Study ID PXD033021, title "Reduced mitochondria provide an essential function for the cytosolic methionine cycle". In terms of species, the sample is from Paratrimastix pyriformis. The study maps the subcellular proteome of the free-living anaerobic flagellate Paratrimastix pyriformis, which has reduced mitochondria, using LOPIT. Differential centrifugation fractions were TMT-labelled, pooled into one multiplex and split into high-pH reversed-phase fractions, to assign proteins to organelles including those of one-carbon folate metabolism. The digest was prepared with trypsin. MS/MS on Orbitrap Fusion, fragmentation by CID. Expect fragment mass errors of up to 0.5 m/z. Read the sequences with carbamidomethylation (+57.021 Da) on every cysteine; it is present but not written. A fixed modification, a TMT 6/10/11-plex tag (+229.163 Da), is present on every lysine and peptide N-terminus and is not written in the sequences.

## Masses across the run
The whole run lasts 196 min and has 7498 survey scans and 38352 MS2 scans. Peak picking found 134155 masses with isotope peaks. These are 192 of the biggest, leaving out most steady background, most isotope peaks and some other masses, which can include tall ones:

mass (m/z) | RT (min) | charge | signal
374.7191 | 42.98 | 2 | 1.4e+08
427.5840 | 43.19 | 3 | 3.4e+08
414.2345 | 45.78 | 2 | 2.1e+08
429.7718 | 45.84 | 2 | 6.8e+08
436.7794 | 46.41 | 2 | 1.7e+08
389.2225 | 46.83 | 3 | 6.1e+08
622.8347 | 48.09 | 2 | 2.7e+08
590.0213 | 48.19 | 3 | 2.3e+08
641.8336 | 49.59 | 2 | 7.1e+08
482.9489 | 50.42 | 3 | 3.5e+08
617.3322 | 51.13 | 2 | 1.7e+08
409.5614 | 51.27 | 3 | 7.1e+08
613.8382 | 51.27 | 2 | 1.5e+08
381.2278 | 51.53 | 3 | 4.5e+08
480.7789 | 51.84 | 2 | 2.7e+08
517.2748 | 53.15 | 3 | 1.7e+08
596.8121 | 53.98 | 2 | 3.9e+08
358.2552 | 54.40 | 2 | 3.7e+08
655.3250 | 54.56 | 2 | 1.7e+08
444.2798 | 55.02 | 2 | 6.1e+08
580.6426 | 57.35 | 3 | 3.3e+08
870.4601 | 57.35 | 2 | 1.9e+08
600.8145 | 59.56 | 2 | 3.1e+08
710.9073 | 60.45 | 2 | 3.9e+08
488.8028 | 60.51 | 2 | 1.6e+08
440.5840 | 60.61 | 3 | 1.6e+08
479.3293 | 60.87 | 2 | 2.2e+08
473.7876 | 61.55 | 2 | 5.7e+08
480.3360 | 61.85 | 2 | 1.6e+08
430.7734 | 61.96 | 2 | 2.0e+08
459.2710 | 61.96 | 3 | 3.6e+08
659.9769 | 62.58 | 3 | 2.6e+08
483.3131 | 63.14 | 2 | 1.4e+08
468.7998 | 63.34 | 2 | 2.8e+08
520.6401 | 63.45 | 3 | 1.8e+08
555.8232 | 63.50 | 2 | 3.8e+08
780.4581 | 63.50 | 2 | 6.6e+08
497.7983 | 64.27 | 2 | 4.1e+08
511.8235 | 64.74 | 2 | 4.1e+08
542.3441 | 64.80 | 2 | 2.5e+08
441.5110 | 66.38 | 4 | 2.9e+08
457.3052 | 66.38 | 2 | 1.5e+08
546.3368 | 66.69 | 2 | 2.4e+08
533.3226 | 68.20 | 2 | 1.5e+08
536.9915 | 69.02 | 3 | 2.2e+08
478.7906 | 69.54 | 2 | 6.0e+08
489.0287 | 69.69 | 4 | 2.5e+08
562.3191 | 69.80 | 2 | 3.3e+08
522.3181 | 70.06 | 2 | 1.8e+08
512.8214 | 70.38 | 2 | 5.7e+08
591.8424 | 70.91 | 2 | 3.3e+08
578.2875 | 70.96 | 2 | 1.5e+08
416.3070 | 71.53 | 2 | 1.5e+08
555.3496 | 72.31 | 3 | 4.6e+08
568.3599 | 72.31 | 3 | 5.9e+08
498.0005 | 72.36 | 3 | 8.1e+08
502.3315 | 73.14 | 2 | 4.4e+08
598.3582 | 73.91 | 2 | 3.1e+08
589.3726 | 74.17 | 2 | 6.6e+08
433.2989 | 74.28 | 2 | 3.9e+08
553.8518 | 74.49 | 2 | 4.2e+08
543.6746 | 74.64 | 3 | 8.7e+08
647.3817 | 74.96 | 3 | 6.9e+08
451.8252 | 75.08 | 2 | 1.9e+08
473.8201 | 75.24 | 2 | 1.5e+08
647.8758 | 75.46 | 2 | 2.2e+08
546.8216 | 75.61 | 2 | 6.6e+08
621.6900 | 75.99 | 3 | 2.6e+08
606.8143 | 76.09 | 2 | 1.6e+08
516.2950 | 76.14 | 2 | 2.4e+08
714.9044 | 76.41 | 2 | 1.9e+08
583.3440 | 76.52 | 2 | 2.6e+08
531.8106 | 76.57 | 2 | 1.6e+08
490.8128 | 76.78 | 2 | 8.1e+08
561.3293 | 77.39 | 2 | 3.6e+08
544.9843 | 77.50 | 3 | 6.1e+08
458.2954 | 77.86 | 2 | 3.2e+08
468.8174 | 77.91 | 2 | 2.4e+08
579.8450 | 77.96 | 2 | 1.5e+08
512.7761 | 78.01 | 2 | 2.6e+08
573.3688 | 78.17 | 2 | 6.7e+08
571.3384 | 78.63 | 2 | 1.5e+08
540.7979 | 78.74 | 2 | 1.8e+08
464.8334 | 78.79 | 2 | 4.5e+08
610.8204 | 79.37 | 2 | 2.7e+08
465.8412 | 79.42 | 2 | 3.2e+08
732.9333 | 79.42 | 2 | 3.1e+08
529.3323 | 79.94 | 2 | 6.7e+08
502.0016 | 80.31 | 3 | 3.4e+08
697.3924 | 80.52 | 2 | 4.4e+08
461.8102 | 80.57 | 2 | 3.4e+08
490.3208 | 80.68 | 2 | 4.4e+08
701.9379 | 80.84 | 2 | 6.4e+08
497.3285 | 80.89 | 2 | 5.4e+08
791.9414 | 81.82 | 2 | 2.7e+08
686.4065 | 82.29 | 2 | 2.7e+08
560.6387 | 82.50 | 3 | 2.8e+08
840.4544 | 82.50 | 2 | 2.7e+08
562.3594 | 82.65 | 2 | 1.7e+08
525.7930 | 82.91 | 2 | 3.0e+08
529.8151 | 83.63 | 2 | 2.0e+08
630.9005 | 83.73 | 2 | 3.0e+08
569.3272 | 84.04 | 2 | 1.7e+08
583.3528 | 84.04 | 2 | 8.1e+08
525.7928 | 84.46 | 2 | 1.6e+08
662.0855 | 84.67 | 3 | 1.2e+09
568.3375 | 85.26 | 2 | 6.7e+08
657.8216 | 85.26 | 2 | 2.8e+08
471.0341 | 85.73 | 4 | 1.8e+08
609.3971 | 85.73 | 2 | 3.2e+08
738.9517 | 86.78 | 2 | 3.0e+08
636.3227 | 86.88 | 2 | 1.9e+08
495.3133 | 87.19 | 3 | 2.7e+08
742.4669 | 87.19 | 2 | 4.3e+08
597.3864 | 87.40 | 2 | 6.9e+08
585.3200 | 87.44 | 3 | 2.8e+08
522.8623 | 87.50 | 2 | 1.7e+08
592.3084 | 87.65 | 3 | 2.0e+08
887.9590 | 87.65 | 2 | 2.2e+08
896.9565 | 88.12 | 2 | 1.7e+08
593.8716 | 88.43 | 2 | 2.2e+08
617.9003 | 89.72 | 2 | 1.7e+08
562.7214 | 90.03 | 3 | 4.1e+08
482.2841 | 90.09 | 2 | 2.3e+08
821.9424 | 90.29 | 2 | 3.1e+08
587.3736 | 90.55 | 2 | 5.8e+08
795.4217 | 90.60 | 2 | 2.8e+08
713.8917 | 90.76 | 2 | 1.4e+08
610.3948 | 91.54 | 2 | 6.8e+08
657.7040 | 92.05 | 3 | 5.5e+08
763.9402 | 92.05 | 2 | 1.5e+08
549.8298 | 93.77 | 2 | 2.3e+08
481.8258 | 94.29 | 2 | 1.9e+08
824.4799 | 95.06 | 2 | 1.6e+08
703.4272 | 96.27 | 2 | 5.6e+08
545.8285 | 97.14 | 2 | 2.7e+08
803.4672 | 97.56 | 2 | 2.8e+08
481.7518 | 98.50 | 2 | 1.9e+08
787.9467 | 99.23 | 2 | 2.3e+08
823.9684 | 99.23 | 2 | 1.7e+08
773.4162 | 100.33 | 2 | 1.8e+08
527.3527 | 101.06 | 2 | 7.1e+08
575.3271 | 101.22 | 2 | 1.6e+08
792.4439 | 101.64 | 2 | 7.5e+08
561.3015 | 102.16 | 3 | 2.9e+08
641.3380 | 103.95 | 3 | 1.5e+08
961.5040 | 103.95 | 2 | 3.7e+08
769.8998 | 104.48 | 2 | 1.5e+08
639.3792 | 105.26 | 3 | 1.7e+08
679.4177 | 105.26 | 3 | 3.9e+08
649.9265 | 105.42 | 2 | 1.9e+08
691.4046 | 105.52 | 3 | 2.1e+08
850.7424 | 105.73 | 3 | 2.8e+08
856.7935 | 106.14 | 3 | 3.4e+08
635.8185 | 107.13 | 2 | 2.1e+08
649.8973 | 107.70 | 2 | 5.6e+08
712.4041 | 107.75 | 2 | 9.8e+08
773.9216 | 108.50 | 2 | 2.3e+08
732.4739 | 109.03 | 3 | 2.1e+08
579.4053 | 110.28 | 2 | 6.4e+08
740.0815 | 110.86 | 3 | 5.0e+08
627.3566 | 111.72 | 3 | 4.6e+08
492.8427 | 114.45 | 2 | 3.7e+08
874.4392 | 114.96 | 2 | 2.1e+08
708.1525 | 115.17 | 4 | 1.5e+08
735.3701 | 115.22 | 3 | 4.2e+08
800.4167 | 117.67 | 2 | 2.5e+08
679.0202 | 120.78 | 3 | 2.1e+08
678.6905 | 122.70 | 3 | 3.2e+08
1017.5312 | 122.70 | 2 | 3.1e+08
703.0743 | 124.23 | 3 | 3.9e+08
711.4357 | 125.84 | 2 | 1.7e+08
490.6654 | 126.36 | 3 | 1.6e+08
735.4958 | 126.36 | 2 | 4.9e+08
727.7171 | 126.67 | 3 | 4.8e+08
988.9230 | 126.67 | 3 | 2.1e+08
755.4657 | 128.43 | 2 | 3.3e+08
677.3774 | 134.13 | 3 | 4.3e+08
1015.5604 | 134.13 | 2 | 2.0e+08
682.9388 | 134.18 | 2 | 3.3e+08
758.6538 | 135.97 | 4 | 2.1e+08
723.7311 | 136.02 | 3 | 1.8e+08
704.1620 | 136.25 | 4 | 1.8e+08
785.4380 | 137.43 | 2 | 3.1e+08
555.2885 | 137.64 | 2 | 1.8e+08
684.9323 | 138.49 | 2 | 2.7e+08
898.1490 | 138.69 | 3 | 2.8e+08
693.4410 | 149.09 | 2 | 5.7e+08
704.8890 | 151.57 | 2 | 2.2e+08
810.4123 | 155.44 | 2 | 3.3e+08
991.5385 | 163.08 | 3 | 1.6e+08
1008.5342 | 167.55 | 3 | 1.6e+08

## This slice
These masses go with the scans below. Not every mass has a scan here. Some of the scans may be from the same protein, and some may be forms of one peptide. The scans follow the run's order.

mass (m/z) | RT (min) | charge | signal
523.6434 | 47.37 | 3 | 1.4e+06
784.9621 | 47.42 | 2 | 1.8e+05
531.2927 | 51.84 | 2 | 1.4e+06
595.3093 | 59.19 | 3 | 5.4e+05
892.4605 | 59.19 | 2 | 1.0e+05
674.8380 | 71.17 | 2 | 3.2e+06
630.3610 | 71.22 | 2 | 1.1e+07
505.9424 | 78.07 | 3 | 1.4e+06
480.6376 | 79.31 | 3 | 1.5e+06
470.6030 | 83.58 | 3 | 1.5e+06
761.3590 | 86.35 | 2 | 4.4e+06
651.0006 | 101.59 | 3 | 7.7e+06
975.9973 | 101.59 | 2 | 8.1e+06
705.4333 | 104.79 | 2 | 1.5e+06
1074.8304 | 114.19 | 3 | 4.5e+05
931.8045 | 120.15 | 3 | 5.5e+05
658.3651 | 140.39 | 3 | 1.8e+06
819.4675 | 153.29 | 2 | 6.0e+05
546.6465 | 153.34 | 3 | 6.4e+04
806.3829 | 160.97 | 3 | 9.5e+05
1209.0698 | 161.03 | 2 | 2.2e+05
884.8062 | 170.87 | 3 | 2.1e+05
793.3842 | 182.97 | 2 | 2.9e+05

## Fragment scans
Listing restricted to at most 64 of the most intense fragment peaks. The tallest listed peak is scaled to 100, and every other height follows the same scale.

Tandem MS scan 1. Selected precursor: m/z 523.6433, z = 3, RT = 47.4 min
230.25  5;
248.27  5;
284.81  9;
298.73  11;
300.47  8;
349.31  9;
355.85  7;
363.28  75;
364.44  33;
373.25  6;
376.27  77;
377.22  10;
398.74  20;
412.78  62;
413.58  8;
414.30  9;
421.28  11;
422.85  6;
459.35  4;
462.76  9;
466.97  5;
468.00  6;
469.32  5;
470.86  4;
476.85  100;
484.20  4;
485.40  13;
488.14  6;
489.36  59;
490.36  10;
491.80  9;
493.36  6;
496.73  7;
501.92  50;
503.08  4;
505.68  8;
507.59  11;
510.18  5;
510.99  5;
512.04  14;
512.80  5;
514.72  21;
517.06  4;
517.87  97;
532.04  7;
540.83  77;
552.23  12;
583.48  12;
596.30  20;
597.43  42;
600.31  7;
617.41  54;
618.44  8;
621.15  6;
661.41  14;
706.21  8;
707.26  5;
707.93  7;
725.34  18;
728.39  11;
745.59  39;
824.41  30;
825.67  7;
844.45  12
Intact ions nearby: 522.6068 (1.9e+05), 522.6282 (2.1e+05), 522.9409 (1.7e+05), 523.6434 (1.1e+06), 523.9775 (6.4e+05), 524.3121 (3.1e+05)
Ions assigned:
376.27  y1 +K
489.36  y2 +L
617.41  y3 +Q
745.59  y4 +Q
373.25  y4^2
844.45  y5 +V
422.85  y5^2
459.35  b2 +QT
596.30  b3 +H
298.73  b3^2
725.34  b4 +E
363.28  b4^2
824.41  b5 +V
412.78  b5^2
476.85  b6^2 +Q
540.83  b7^2 +Q
597.43  b8^2 +L
728.39  y4-NH3
517.87  precursor-H2O^3
377.22  y1 iso1
490.36  y2 iso1
618.44  y3 iso1
Putative peptide: QTHEVQQLK
Certainty: 99%
Close rivals: n/a
Protein: Cilia- and flagella-associated protein 43 (PAPYR_3957, A0ABQ8UL20)

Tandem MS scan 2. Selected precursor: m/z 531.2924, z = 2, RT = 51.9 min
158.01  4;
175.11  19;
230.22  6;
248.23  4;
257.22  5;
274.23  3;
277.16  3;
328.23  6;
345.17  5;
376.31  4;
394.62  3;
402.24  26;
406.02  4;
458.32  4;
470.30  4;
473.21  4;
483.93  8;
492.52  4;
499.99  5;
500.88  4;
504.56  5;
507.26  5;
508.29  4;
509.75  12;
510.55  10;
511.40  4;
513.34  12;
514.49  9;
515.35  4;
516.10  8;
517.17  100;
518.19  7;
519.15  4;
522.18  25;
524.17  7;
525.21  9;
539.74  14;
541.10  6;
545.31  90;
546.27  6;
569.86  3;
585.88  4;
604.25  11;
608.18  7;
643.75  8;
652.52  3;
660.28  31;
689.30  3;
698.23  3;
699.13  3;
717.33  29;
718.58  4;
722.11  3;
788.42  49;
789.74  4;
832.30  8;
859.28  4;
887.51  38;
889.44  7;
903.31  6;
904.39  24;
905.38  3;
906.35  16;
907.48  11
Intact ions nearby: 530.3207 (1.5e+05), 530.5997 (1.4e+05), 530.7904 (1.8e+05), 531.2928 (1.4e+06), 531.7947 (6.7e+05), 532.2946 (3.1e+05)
Ions assigned:
175.11  y1 +R
274.23  y2 +V
345.17  y3 +A
458.32  y4 +I
545.31  y5 +S
660.28  y6 +D
402.24  b2 +GD
517.17  b3 +D
604.25  b4 +S
717.33  b5 +I
788.42  b6 +A
887.51  b7 +V
257.22  y2-NH3
328.23  y3-NH3
689.30  a5
522.18  precursor-H2O^2
518.19  b3 iso1
546.27  y5 iso1
Putative peptide: GDDSIAVR
Certainty: 99%
Close rivals: n/a
Protein: Cilia- and flagella-associated protein 43 (PAPYR_3957, A0ABQ8UL20)

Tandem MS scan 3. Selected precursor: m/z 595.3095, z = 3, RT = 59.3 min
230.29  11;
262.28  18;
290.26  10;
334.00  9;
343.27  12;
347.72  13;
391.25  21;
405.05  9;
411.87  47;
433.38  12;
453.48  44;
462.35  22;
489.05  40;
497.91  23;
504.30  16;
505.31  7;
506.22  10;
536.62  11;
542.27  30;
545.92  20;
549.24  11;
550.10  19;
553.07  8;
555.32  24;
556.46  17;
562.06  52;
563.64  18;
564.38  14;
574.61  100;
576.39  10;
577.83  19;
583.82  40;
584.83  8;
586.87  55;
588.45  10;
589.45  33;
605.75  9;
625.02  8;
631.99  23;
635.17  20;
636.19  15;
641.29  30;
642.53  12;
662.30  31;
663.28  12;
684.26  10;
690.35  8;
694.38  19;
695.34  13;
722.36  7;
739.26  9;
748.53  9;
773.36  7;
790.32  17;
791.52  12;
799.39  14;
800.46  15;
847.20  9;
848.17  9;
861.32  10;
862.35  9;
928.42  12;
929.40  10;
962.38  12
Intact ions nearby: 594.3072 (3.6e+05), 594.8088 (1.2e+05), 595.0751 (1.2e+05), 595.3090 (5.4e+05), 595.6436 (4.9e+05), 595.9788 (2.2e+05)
Ions assigned:
290.26  y2 +DR
405.05  y3 +D
504.30  y4 +V
662.30  y6 +SA
790.32  y7 +Q
861.32  y8 +A
962.38  y9 +T
545.92  y10^2 +Q
343.27  b1 +I
694.38  b4 +HDV
347.72  b4^2
411.87  b5^2 +Q
497.91  b7^2 +TA
562.06  b8^2 +Q
690.35  b11^2 +SAV
773.36  y7-NH3
462.35  b6^2 or b2-H2O
589.45  precursor-H2O^3
663.28  y6 iso1
Putative peptide: IHDVQTAQSAVDDR
Certainty: 99%
Close rivals: n/a
Protein: Cilia- and flagella-associated protein 43 (PAPYR_3957, A0ABQ8UL20)

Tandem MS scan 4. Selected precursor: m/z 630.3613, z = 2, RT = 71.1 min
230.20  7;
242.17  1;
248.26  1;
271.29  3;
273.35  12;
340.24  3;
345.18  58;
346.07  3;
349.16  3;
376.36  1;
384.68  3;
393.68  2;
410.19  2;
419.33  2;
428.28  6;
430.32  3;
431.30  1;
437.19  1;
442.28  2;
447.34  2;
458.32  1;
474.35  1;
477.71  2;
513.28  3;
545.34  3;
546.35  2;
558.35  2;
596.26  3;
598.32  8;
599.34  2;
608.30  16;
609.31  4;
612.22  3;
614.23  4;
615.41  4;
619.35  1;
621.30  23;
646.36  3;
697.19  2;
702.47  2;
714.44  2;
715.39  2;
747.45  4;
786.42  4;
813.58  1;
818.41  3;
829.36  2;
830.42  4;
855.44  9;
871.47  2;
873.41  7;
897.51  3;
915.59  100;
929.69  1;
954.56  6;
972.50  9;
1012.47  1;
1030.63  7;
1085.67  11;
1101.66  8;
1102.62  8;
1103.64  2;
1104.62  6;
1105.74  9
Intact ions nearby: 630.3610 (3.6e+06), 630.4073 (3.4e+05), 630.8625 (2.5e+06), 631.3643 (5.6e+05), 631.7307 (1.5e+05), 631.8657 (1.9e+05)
Ions assigned:
545.34  y5
273.35  y5^2
646.36  y6 +T
747.45  y7 +T
818.41  y8 +A
915.59  y9 +P
345.18  b1 +D
513.28  b3 +PA
614.23  b4 +T
715.39  b5 +T
786.42  b6 +A
873.41  b7 +S
972.50  b8 +V
1085.67  b9 +L
897.51  y9-H2O
596.26  b4-H2O
855.44  b7-H2O
954.56  b8-H2O
621.30  precursor-H2O^2
Putative peptide: DPATTASVLR
Certainty: 99%
Close rivals: n/a
Protein: Fatty acyl-CoA synthetase A (PAPYR_5123, A0ABQ8UKW5)

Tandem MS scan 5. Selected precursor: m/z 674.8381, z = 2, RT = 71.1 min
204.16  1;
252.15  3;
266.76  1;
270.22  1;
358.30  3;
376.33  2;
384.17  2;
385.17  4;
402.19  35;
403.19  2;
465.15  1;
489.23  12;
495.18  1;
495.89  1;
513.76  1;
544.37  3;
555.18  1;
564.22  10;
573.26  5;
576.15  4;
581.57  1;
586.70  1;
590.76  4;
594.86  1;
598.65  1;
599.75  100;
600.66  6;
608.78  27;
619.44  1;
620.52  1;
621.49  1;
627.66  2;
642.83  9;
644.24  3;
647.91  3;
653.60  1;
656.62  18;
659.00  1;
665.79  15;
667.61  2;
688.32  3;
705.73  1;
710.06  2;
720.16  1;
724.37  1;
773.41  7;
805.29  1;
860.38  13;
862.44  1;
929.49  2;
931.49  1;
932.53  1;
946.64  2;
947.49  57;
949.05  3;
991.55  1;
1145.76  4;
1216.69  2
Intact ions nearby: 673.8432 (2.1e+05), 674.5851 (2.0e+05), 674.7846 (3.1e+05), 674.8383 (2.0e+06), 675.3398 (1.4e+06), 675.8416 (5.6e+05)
Ions assigned:
402.19  y4
489.23  y5 +S
576.15  y6 +S
358.30  b1 +Q
544.37  b2 +W
773.41  b4 +QT
860.38  b5 +S
947.49  b6 +S
1145.76  b8 +PT
1216.69  b9 +A
384.17  y4-H2O
385.17  y4-NH3
644.24  a3
665.79  precursor-H2O^2
403.19  y4 iso1
Putative peptide: QWQTSSPTAN
Certainty: 99%
Close rivals: n/a
Protein: Fatty acyl-CoA synthetase A (PAPYR_5123, A0ABQ8UKW5)

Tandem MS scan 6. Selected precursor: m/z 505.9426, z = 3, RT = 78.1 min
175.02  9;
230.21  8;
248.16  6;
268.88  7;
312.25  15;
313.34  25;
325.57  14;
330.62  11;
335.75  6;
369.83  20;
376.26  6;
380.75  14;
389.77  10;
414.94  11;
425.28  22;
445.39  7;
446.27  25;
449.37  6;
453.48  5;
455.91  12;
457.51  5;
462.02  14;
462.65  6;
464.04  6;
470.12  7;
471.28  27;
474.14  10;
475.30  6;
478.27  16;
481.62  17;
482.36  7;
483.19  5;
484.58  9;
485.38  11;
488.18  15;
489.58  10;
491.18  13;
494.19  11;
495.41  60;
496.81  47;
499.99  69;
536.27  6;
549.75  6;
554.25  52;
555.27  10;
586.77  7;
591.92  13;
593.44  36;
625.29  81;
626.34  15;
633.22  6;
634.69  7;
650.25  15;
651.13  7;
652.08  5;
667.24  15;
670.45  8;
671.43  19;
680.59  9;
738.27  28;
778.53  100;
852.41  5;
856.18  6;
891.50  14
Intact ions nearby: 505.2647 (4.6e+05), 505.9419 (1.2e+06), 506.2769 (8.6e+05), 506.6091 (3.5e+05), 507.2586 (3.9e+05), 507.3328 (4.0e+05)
Ions assigned:
175.02  y1 +R
312.25  y2 +H
425.28  y3 +L
554.25  y4 +E
625.29  y5 +A
313.34  y5^2
738.27  y6 +L
369.83  y6^2
478.27  b2 +TF
650.25  b4 +DG
778.53  b5 +Q
389.77  b5^2
891.50  b6 +L
446.27  b6^2
481.62  b7^2 +A
671.43  b10^2 +ELH
536.27  y4-H2O
380.75  b5-H2O^2
593.44  y10^2 or b3
499.99  precursor-H2O^3
555.27  y4 iso1
626.34  y5 iso1
651.13  b4 iso1
Putative peptide: TFDGQLAELHR
Certainty: 99%
Close rivals: n/a
Protein: Cilia- and flagella-associated protein 43 (PAPYR_3957, A0ABQ8UL20)

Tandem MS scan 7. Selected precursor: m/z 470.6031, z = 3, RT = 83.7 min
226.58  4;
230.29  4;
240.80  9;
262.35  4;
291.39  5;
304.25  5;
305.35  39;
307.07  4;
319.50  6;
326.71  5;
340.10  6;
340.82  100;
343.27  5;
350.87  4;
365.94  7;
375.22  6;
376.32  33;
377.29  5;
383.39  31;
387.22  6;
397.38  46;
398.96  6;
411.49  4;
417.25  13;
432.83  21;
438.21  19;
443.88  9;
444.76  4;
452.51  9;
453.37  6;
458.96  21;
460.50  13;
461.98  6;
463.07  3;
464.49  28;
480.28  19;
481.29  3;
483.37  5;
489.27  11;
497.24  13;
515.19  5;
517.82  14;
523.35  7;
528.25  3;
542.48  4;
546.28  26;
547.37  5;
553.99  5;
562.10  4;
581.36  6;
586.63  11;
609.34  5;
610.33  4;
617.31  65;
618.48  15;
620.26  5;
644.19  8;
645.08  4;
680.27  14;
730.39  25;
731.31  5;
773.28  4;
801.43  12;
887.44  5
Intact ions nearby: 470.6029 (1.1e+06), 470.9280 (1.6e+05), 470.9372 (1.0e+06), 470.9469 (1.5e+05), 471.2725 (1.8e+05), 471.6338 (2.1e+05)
Ions assigned:
304.25  y2 +ER
417.25  y3 +L
546.28  y4 +E
617.31  y5 +A
730.39  y6 +I
801.43  y7 +A
343.27  b1 +L
480.28  b2 +H
240.80  b2^2
609.34  b3 +E
305.35  b3^2
680.27  b4 +A
340.82  b4^2
397.38  b5^2 +I
432.83  b6^2 +A
497.24  b7^2 +E
553.99  b8^2 +L
528.25  y4-H2O
581.36  a3
481.29  b2 iso1
547.37  y4 iso1
731.31  y6 iso1
Putative peptide: LHEAIAELER
Certainty: 99%
Close rivals: n/a
Protein: Cilia- and flagella-associated protein 43 (PAPYR_3957, A0ABQ8UL20)

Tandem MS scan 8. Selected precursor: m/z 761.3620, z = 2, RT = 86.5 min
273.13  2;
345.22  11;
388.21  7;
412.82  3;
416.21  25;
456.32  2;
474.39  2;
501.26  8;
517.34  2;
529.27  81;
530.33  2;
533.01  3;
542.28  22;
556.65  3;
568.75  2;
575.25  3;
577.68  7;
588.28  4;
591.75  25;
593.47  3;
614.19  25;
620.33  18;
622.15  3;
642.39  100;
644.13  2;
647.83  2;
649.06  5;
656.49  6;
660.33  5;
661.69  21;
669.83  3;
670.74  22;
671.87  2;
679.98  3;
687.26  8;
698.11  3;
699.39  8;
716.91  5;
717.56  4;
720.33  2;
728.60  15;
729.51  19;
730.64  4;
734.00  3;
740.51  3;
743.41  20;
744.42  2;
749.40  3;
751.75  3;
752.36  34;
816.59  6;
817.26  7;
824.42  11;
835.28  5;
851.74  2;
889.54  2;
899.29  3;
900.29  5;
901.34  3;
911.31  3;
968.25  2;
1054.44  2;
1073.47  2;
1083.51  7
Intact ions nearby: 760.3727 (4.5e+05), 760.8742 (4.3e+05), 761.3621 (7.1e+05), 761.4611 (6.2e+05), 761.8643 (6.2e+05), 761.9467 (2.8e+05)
Ions assigned:
835.28  y8
345.22  b1 +D
588.28  b3 +GW
687.26  b4 +V
824.42  b5 +H
911.31  b6 +S
1083.51  b8 +GD
542.28  b8^2
591.75  b9^2 +V
620.33  b10^2 +G
670.74  b11^2 +T
817.26  y8-H2O
752.36  precursor-H2O^2
Putative peptide: DGWVHSGDVGTY
Certainty: 99%
Close rivals: n/a
Protein: Fatty acyl-CoA synthetase A (PAPYR_5123, A0ABQ8UKW5)

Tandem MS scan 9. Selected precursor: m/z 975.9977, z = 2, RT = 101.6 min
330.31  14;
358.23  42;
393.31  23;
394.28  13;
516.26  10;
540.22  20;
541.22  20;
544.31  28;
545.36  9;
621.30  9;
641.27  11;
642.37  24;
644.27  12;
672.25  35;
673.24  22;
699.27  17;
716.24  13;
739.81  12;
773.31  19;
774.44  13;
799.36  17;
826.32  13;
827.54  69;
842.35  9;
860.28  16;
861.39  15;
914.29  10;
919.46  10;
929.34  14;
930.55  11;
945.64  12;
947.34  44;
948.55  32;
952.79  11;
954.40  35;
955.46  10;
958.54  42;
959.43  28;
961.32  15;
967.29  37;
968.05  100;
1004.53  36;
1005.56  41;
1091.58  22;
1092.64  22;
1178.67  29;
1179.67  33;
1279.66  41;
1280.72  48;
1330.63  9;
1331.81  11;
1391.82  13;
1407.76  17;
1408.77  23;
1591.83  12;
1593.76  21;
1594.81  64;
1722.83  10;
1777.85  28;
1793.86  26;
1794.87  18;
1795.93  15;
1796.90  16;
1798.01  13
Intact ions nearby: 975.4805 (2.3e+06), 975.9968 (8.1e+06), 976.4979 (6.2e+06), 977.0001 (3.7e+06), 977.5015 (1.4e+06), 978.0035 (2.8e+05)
Against scan 5, the neutral mass is about 602.32 Da heavier. The peaks in common include that scan's b1, b2, b4 and b6. Shifted by that mass: that scan's y4 to 1004.53 (y9 here), y5 to 1091.58 (y10 here), y6 to 1178.67 (y11 here).
Ions assigned:
621.30  y5
1004.53  y9
1091.58  y10 +S
1178.67  y11 +S
1279.66  y12 +T
1407.76  y13 +Q
1593.76  y14 +W
358.23  b1 +Q
544.31  b2 +W
672.25  b3 +Q
773.31  b4 +T
947.34  b6 +SS
1330.63  b10
842.35  b5-H2O
330.31  a1
516.26  a2
644.27  a3
919.46  a6
967.29  precursor-H2O^2
545.36  b2 iso1
774.44  b4 iso1
Putative peptide: QWQTSSPTANFLGER
Certainty: 99%
Close rivals: n/a
Protein: Fatty acyl-CoA synthetase A (PAPYR_5123, A0ABQ8UKW5)

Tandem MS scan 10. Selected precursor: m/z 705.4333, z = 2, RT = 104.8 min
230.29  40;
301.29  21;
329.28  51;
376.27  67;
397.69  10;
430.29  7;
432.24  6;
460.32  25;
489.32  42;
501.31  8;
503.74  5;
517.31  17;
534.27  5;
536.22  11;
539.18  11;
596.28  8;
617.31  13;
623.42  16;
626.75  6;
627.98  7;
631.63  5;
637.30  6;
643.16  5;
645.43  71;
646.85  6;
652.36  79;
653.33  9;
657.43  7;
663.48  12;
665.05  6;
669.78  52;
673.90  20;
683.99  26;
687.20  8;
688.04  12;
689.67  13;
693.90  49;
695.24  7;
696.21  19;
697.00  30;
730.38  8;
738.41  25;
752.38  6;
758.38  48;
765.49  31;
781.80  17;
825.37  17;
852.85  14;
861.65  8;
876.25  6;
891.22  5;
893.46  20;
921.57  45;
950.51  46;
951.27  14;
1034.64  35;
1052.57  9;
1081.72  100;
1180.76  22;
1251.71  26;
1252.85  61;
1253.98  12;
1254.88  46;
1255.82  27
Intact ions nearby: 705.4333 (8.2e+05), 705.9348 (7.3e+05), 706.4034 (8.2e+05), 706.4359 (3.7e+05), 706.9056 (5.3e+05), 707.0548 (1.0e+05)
Ions assigned:
376.27  y1 +K
652.36  y3 +YL
765.49  y4 +I
893.46  y5 +Q
950.51  y6 +G
1081.72  y7 +M
329.28  b1 +V
460.32  b2 +M
517.31  b3 +G
645.43  b4 +Q
758.38  b5 +I
921.57  b6 +Y
1034.64  b7 +L
301.29  a1
432.24  a2
617.31  a4
489.32  y2 or a3
653.33  y3 iso1
Putative peptide: VMGQIYLK
Certainty: 99%
Close rivals: n/a
Protein: Cilia- and flagella-associated protein 43 (PAPYR_3957, A0ABQ8UL20)

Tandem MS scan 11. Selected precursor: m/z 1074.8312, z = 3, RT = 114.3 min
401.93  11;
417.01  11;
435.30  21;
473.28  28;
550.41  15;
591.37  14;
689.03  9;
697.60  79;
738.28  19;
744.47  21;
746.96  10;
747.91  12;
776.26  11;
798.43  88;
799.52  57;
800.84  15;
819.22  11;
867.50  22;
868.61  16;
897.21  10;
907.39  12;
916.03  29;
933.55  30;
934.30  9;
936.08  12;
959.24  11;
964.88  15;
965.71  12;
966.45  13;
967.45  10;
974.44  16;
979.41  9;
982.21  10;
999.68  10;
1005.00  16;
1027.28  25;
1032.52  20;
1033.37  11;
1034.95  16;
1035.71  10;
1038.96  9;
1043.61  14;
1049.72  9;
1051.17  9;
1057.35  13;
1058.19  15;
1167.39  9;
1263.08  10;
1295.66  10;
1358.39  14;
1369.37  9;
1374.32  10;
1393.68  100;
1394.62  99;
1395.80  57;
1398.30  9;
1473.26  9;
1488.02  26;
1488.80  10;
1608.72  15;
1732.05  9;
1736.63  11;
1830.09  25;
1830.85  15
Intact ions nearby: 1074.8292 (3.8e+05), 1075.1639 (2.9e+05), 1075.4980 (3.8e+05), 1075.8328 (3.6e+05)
Ions assigned:
435.30  y3 +PYR
550.41  y4 +D
738.28  y6 +GM
867.50  y7 +E
1167.39  y10 +DGQ
1393.68  y12 +PE
697.60  y12^2
746.96  y13^2 +V
473.28  b3 +TAA
798.43  b6 +PEV
1488.02  b13
1830.09  b17
966.45  b8 or y18-H2O^2
799.52  b6 iso1
1394.62  y12 iso1
Putative peptide: TAAPEVPASYGDVGADVPEDGQEGMDPYR
Certainty: 90%
Close rivals: n/a
Protein: Cilia- and flagella-associated protein 43 (PAPYR_3957, A0ABQ8UL20)

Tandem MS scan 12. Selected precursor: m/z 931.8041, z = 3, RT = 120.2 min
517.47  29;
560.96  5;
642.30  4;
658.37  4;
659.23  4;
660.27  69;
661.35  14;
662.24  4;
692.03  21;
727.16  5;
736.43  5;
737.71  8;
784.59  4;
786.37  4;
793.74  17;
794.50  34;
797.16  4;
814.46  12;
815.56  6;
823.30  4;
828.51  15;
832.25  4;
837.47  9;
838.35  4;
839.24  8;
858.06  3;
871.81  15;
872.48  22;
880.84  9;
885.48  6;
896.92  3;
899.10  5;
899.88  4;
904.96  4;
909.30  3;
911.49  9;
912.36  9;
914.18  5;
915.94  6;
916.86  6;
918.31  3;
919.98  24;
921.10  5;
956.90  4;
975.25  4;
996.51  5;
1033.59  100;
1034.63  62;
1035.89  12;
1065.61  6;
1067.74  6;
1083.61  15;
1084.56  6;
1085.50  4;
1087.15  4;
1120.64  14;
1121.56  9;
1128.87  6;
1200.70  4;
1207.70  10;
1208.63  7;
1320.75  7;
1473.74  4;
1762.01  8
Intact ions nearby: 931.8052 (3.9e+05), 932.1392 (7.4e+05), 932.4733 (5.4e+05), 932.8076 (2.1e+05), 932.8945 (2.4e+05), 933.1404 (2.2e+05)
Ions assigned:
1033.59  y9
517.47  y9^2
1120.64  y10 +S
560.96  y10^2
1207.70  y11 +S
1320.75  y12 +I
1067.74  y20^2
660.27  b4
828.51  b6 +PA
1200.70  b10
1473.74  b12 +CI
737.71  b12^2
793.74  b13^2 +I
837.47  b14^2 +S
880.84  b15^2 +S
642.30  b4-H2O
911.49  b7-H2O
661.35  b4 iso1
1034.63  y9 iso1
1121.56  y10 iso1
1208.63  y11 iso1
Putative peptide: EDSVPATPSSCIISSPPPAYIYGR
Certainty: 90%
Close rivals: n/a
Protein: Uncharacterized protein (PAPYR_2284, A0ABQ8USD0)

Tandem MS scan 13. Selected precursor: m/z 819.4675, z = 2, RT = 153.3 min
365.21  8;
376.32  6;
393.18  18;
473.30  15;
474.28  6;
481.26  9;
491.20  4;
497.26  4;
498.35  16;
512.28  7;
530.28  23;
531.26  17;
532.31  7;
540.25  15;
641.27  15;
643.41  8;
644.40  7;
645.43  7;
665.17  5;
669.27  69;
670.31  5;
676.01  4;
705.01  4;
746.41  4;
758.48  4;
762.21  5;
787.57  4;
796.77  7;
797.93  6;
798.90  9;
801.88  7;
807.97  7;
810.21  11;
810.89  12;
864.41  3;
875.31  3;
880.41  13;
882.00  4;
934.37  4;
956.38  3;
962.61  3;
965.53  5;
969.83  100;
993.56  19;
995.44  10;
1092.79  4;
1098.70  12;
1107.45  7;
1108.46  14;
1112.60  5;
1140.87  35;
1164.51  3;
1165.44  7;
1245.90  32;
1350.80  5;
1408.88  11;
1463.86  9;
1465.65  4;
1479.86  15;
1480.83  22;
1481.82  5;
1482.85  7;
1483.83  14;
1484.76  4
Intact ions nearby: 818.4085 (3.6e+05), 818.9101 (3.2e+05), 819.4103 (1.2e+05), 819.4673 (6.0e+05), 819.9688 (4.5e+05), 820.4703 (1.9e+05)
Ions assigned:
498.35  y4
645.43  y5 +F
758.48  y6 +L
969.83  y8 +PN
1098.70  y9 +E
1245.90  y10 +F
393.18  b1 +Y
540.25  b2 +F
669.27  b3 +E
880.41  b5 +PN
993.56  b6 +L
1140.87  b7 +F
1350.80  b9 +PL
1463.86  b10 +L
481.26  y4-NH3
365.21  a1
512.28  a2
641.27  a3
965.53  a6
1112.60  a7
670.31  b3 iso1
Putative peptide: YFEPNLFPLLR
Certainty: 99%
Close rivals: n/a
Protein: Uncharacterized protein (PAPYR_2284, A0ABQ8USD0)

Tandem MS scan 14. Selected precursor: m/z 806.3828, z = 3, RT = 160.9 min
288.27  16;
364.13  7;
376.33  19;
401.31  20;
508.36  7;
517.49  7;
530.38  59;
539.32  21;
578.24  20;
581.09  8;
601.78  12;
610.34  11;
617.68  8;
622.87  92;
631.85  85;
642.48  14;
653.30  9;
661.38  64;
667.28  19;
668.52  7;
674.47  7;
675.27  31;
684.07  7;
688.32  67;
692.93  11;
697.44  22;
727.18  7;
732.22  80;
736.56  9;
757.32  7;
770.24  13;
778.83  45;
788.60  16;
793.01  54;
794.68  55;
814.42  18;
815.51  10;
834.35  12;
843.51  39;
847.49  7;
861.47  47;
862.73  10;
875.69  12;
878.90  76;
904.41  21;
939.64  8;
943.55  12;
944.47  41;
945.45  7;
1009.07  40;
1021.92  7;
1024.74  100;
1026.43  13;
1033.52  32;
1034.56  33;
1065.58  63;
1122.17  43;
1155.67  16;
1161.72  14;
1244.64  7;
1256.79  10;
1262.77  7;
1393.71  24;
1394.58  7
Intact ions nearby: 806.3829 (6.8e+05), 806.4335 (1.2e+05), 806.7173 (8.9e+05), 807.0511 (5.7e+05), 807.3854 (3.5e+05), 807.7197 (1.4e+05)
Ions assigned:
288.27  y2 +LR
401.31  y3 +I
530.38  y4 +E
661.38  y5 +M
861.47  y7 +EA
1155.67  y9 +MY
578.24  y9^2
692.93  y11^2 +QT
757.32  y12^2 +E
904.41  b6
1033.52  b7 +E
1262.77  b9 +QT
631.85  b9^2
1393.71  b10 +M
697.44  b10^2
778.83  b11^2 +Y
843.51  b12^2 +E
878.90  b13^2 +A
944.47  b14^2 +M
1009.07  b15^2 +E
1065.58  b16^2 +I
1122.17  b17^2 +L
684.07  y11-H2O^2
1244.64  b9-H2O
622.87  b9-H2O^2
688.32  b10-H2O^2
834.35  b12-H2O^2
1394.58  b10 iso1
Putative peptide: TDGNWTEQTMYEAMEILR
Certainty: 99%
Close rivals: n/a
Protein: DOCK family protein (PAPYR_8545, A0ABQ8UEL1)

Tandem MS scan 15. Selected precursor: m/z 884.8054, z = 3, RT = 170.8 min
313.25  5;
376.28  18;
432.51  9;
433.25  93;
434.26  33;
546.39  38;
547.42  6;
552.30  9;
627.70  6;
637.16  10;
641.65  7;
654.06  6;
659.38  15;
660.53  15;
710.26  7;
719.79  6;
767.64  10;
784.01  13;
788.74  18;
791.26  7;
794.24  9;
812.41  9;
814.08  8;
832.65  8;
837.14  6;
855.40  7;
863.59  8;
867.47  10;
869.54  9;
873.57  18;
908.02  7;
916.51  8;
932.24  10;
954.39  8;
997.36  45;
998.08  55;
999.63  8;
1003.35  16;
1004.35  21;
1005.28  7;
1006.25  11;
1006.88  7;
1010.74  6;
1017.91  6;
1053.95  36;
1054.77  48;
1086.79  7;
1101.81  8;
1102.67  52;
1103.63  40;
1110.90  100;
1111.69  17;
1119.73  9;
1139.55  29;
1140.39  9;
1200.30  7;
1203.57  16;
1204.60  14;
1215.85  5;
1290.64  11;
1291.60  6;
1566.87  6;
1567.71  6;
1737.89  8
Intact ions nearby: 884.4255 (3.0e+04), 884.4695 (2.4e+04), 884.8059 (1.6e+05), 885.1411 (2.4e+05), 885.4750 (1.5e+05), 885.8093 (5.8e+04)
Ions assigned:
376.28  y1 +K
433.25  y2 +G
546.39  y3 +I
659.38  y4 +L
916.51  y6 +QE
1086.79  y8 +GL
1215.85  y9 +E
1003.35  b7
1102.67  b8 +V
1203.57  b9 +T
1290.64  b10 +S
1566.87  b12 +FE
784.01  b12^2
812.41  b13^2 +G
997.36  b16^2 +LQE
1053.95  b17^2 +L
1110.90  b18^2 +I
1139.55  b19^2 +G
710.26  b11-H2O^2
1101.81  b18-H2O^2
434.26  y2 iso1
547.42  y3 iso1
1103.63  b8 iso1
1204.60  b9 iso1
1291.60  b10 iso1
1567.71  b12 iso1
Putative peptide: TEDDELAVTSFEGLQELIGK
Certainty: 99%
Close rivals: n/a
Protein: RING-type domain-containing protein (PAPYR_2478, A0ABQ8UWA2)

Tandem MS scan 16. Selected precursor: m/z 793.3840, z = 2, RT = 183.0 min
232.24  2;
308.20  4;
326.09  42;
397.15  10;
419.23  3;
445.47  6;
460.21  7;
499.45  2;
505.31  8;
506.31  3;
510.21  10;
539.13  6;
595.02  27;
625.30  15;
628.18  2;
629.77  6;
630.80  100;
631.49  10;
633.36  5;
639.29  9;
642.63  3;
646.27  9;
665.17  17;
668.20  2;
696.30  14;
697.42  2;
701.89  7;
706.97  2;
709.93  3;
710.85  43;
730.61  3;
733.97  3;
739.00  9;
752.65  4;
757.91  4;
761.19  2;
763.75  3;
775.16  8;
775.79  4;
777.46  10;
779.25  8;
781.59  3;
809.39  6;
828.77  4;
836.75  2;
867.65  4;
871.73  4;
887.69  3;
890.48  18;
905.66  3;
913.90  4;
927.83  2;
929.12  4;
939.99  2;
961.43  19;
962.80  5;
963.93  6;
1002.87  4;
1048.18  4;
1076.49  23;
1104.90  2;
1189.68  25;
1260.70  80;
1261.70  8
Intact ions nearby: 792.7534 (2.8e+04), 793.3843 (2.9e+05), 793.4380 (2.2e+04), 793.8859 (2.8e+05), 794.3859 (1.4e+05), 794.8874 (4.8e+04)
Ions assigned:
326.09  y2 +CF
397.15  y3 +A
510.21  y4 +L
625.30  y5 +D
696.30  y6 +A
809.39  y7 +L
460.21  b2 +TE
646.27  b3 +W
777.46  b4 +M
890.48  b5 +L
961.43  b6 +A
1076.49  b7 +D
1189.68  b8 +L
1260.70  b9 +A
308.20  y2-H2O
697.42  y6 iso1
1261.70  b9 iso1
Putative peptide: TEWMLADLACF
Certainty: 99%
Close rivals: n/a
Protein: Fatty acyl-CoA synthetase A (PAPYR_5123, A0ABQ8UKW5)

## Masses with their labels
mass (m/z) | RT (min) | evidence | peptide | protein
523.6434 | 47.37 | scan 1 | QTHEVQQLK | Cilia- and flagella-associated protein 43 (A0ABQ8UL20)
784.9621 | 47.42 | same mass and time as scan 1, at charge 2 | QTHEVQQLK | Cilia- and flagella-associated protein 43 (A0ABQ8UL20)
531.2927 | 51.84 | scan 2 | GDDSIAVR | Cilia- and flagella-associated protein 43 (A0ABQ8UL20)
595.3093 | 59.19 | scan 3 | IHDVQTAQSAVDDR | Cilia- and flagella-associated protein 43 (A0ABQ8UL20)
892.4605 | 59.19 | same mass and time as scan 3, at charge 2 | IHDVQTAQSAVDDR | Cilia- and flagella-associated protein 43 (A0ABQ8UL20)
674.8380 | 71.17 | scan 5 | QWQTSSPTAN | Fatty acyl-CoA synthetase A (A0ABQ8UKW5)
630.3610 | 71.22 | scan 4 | DPATTASVLR | Fatty acyl-CoA synthetase A (A0ABQ8UKW5)
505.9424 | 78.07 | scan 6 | TFDGQLAELHR | Cilia- and flagella-associated protein 43 (A0ABQ8UL20)
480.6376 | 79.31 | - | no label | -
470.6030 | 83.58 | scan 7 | LHEAIAELER | Cilia- and flagella-associated protein 43 (A0ABQ8UL20)
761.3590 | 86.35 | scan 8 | DGWVHSGDVGTY | Fatty acyl-CoA synthetase A (A0ABQ8UKW5)
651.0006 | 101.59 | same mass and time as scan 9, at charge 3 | QWQTSSPTANFLGER | Fatty acyl-CoA synthetase A (A0ABQ8UKW5)
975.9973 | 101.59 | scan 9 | QWQTSSPTANFLGER | Fatty acyl-CoA synthetase A (A0ABQ8UKW5)
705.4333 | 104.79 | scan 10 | VMGQIYLK | Cilia- and flagella-associated protein 43 (A0ABQ8UL20)
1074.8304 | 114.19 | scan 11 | TAAPEVPASYGDVGADVPEDGQEGMDPYR | Cilia- and flagella-associated protein 43 (A0ABQ8UL20)
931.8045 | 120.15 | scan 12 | EDSVPATPSSCIISSPPPAYIYGR | Uncharacterized protein (A0ABQ8USD0)
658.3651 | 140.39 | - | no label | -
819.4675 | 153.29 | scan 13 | YFEPNLFPLLR | Uncharacterized protein (A0ABQ8USD0)
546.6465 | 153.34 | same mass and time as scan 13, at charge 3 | YFEPNLFPLLR | Uncharacterized protein (A0ABQ8USD0)
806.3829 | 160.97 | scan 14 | TDGNWTEQTMYEAMEILR | DOCK family protein (A0ABQ8UEL1)
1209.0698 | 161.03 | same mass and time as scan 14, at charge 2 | TDGNWTEQTMYEAMEILR | DOCK family protein (A0ABQ8UEL1)
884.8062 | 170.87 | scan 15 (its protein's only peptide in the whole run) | TEDDELAVTSFEGLQELIGK | RING-type domain-containing protein (A0ABQ8UWA2) (rests on one peptide)
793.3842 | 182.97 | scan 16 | TEWMLADLACF | Fatty acyl-CoA synthetase A (A0ABQ8UKW5)

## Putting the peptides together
- Scans 1, 2, 3, 6, 7, 10 and 11: 7 peptides of Cilia- and flagella-associated protein 43 (PAPYR_3957, A0ABQ8UL20). These scans cover residues 1354-1374, 1523-1551, 1737-1744, 1791-1807 and 1862-1875 of its 1936 residues.
- Scans 4, 5, 8, 9 and 16: 5 peptides of Fatty acyl-CoA synthetase A (PAPYR_5123, A0ABQ8UKW5). These scans cover residues 38-52, 101-111 and 515-536 of its 706 residues.
- Scans 12 and 13: 2 peptides of Uncharacterized protein (PAPYR_2284, A0ABQ8USD0). These scans cover residues 7-30 and 677-687 of its 908 residues.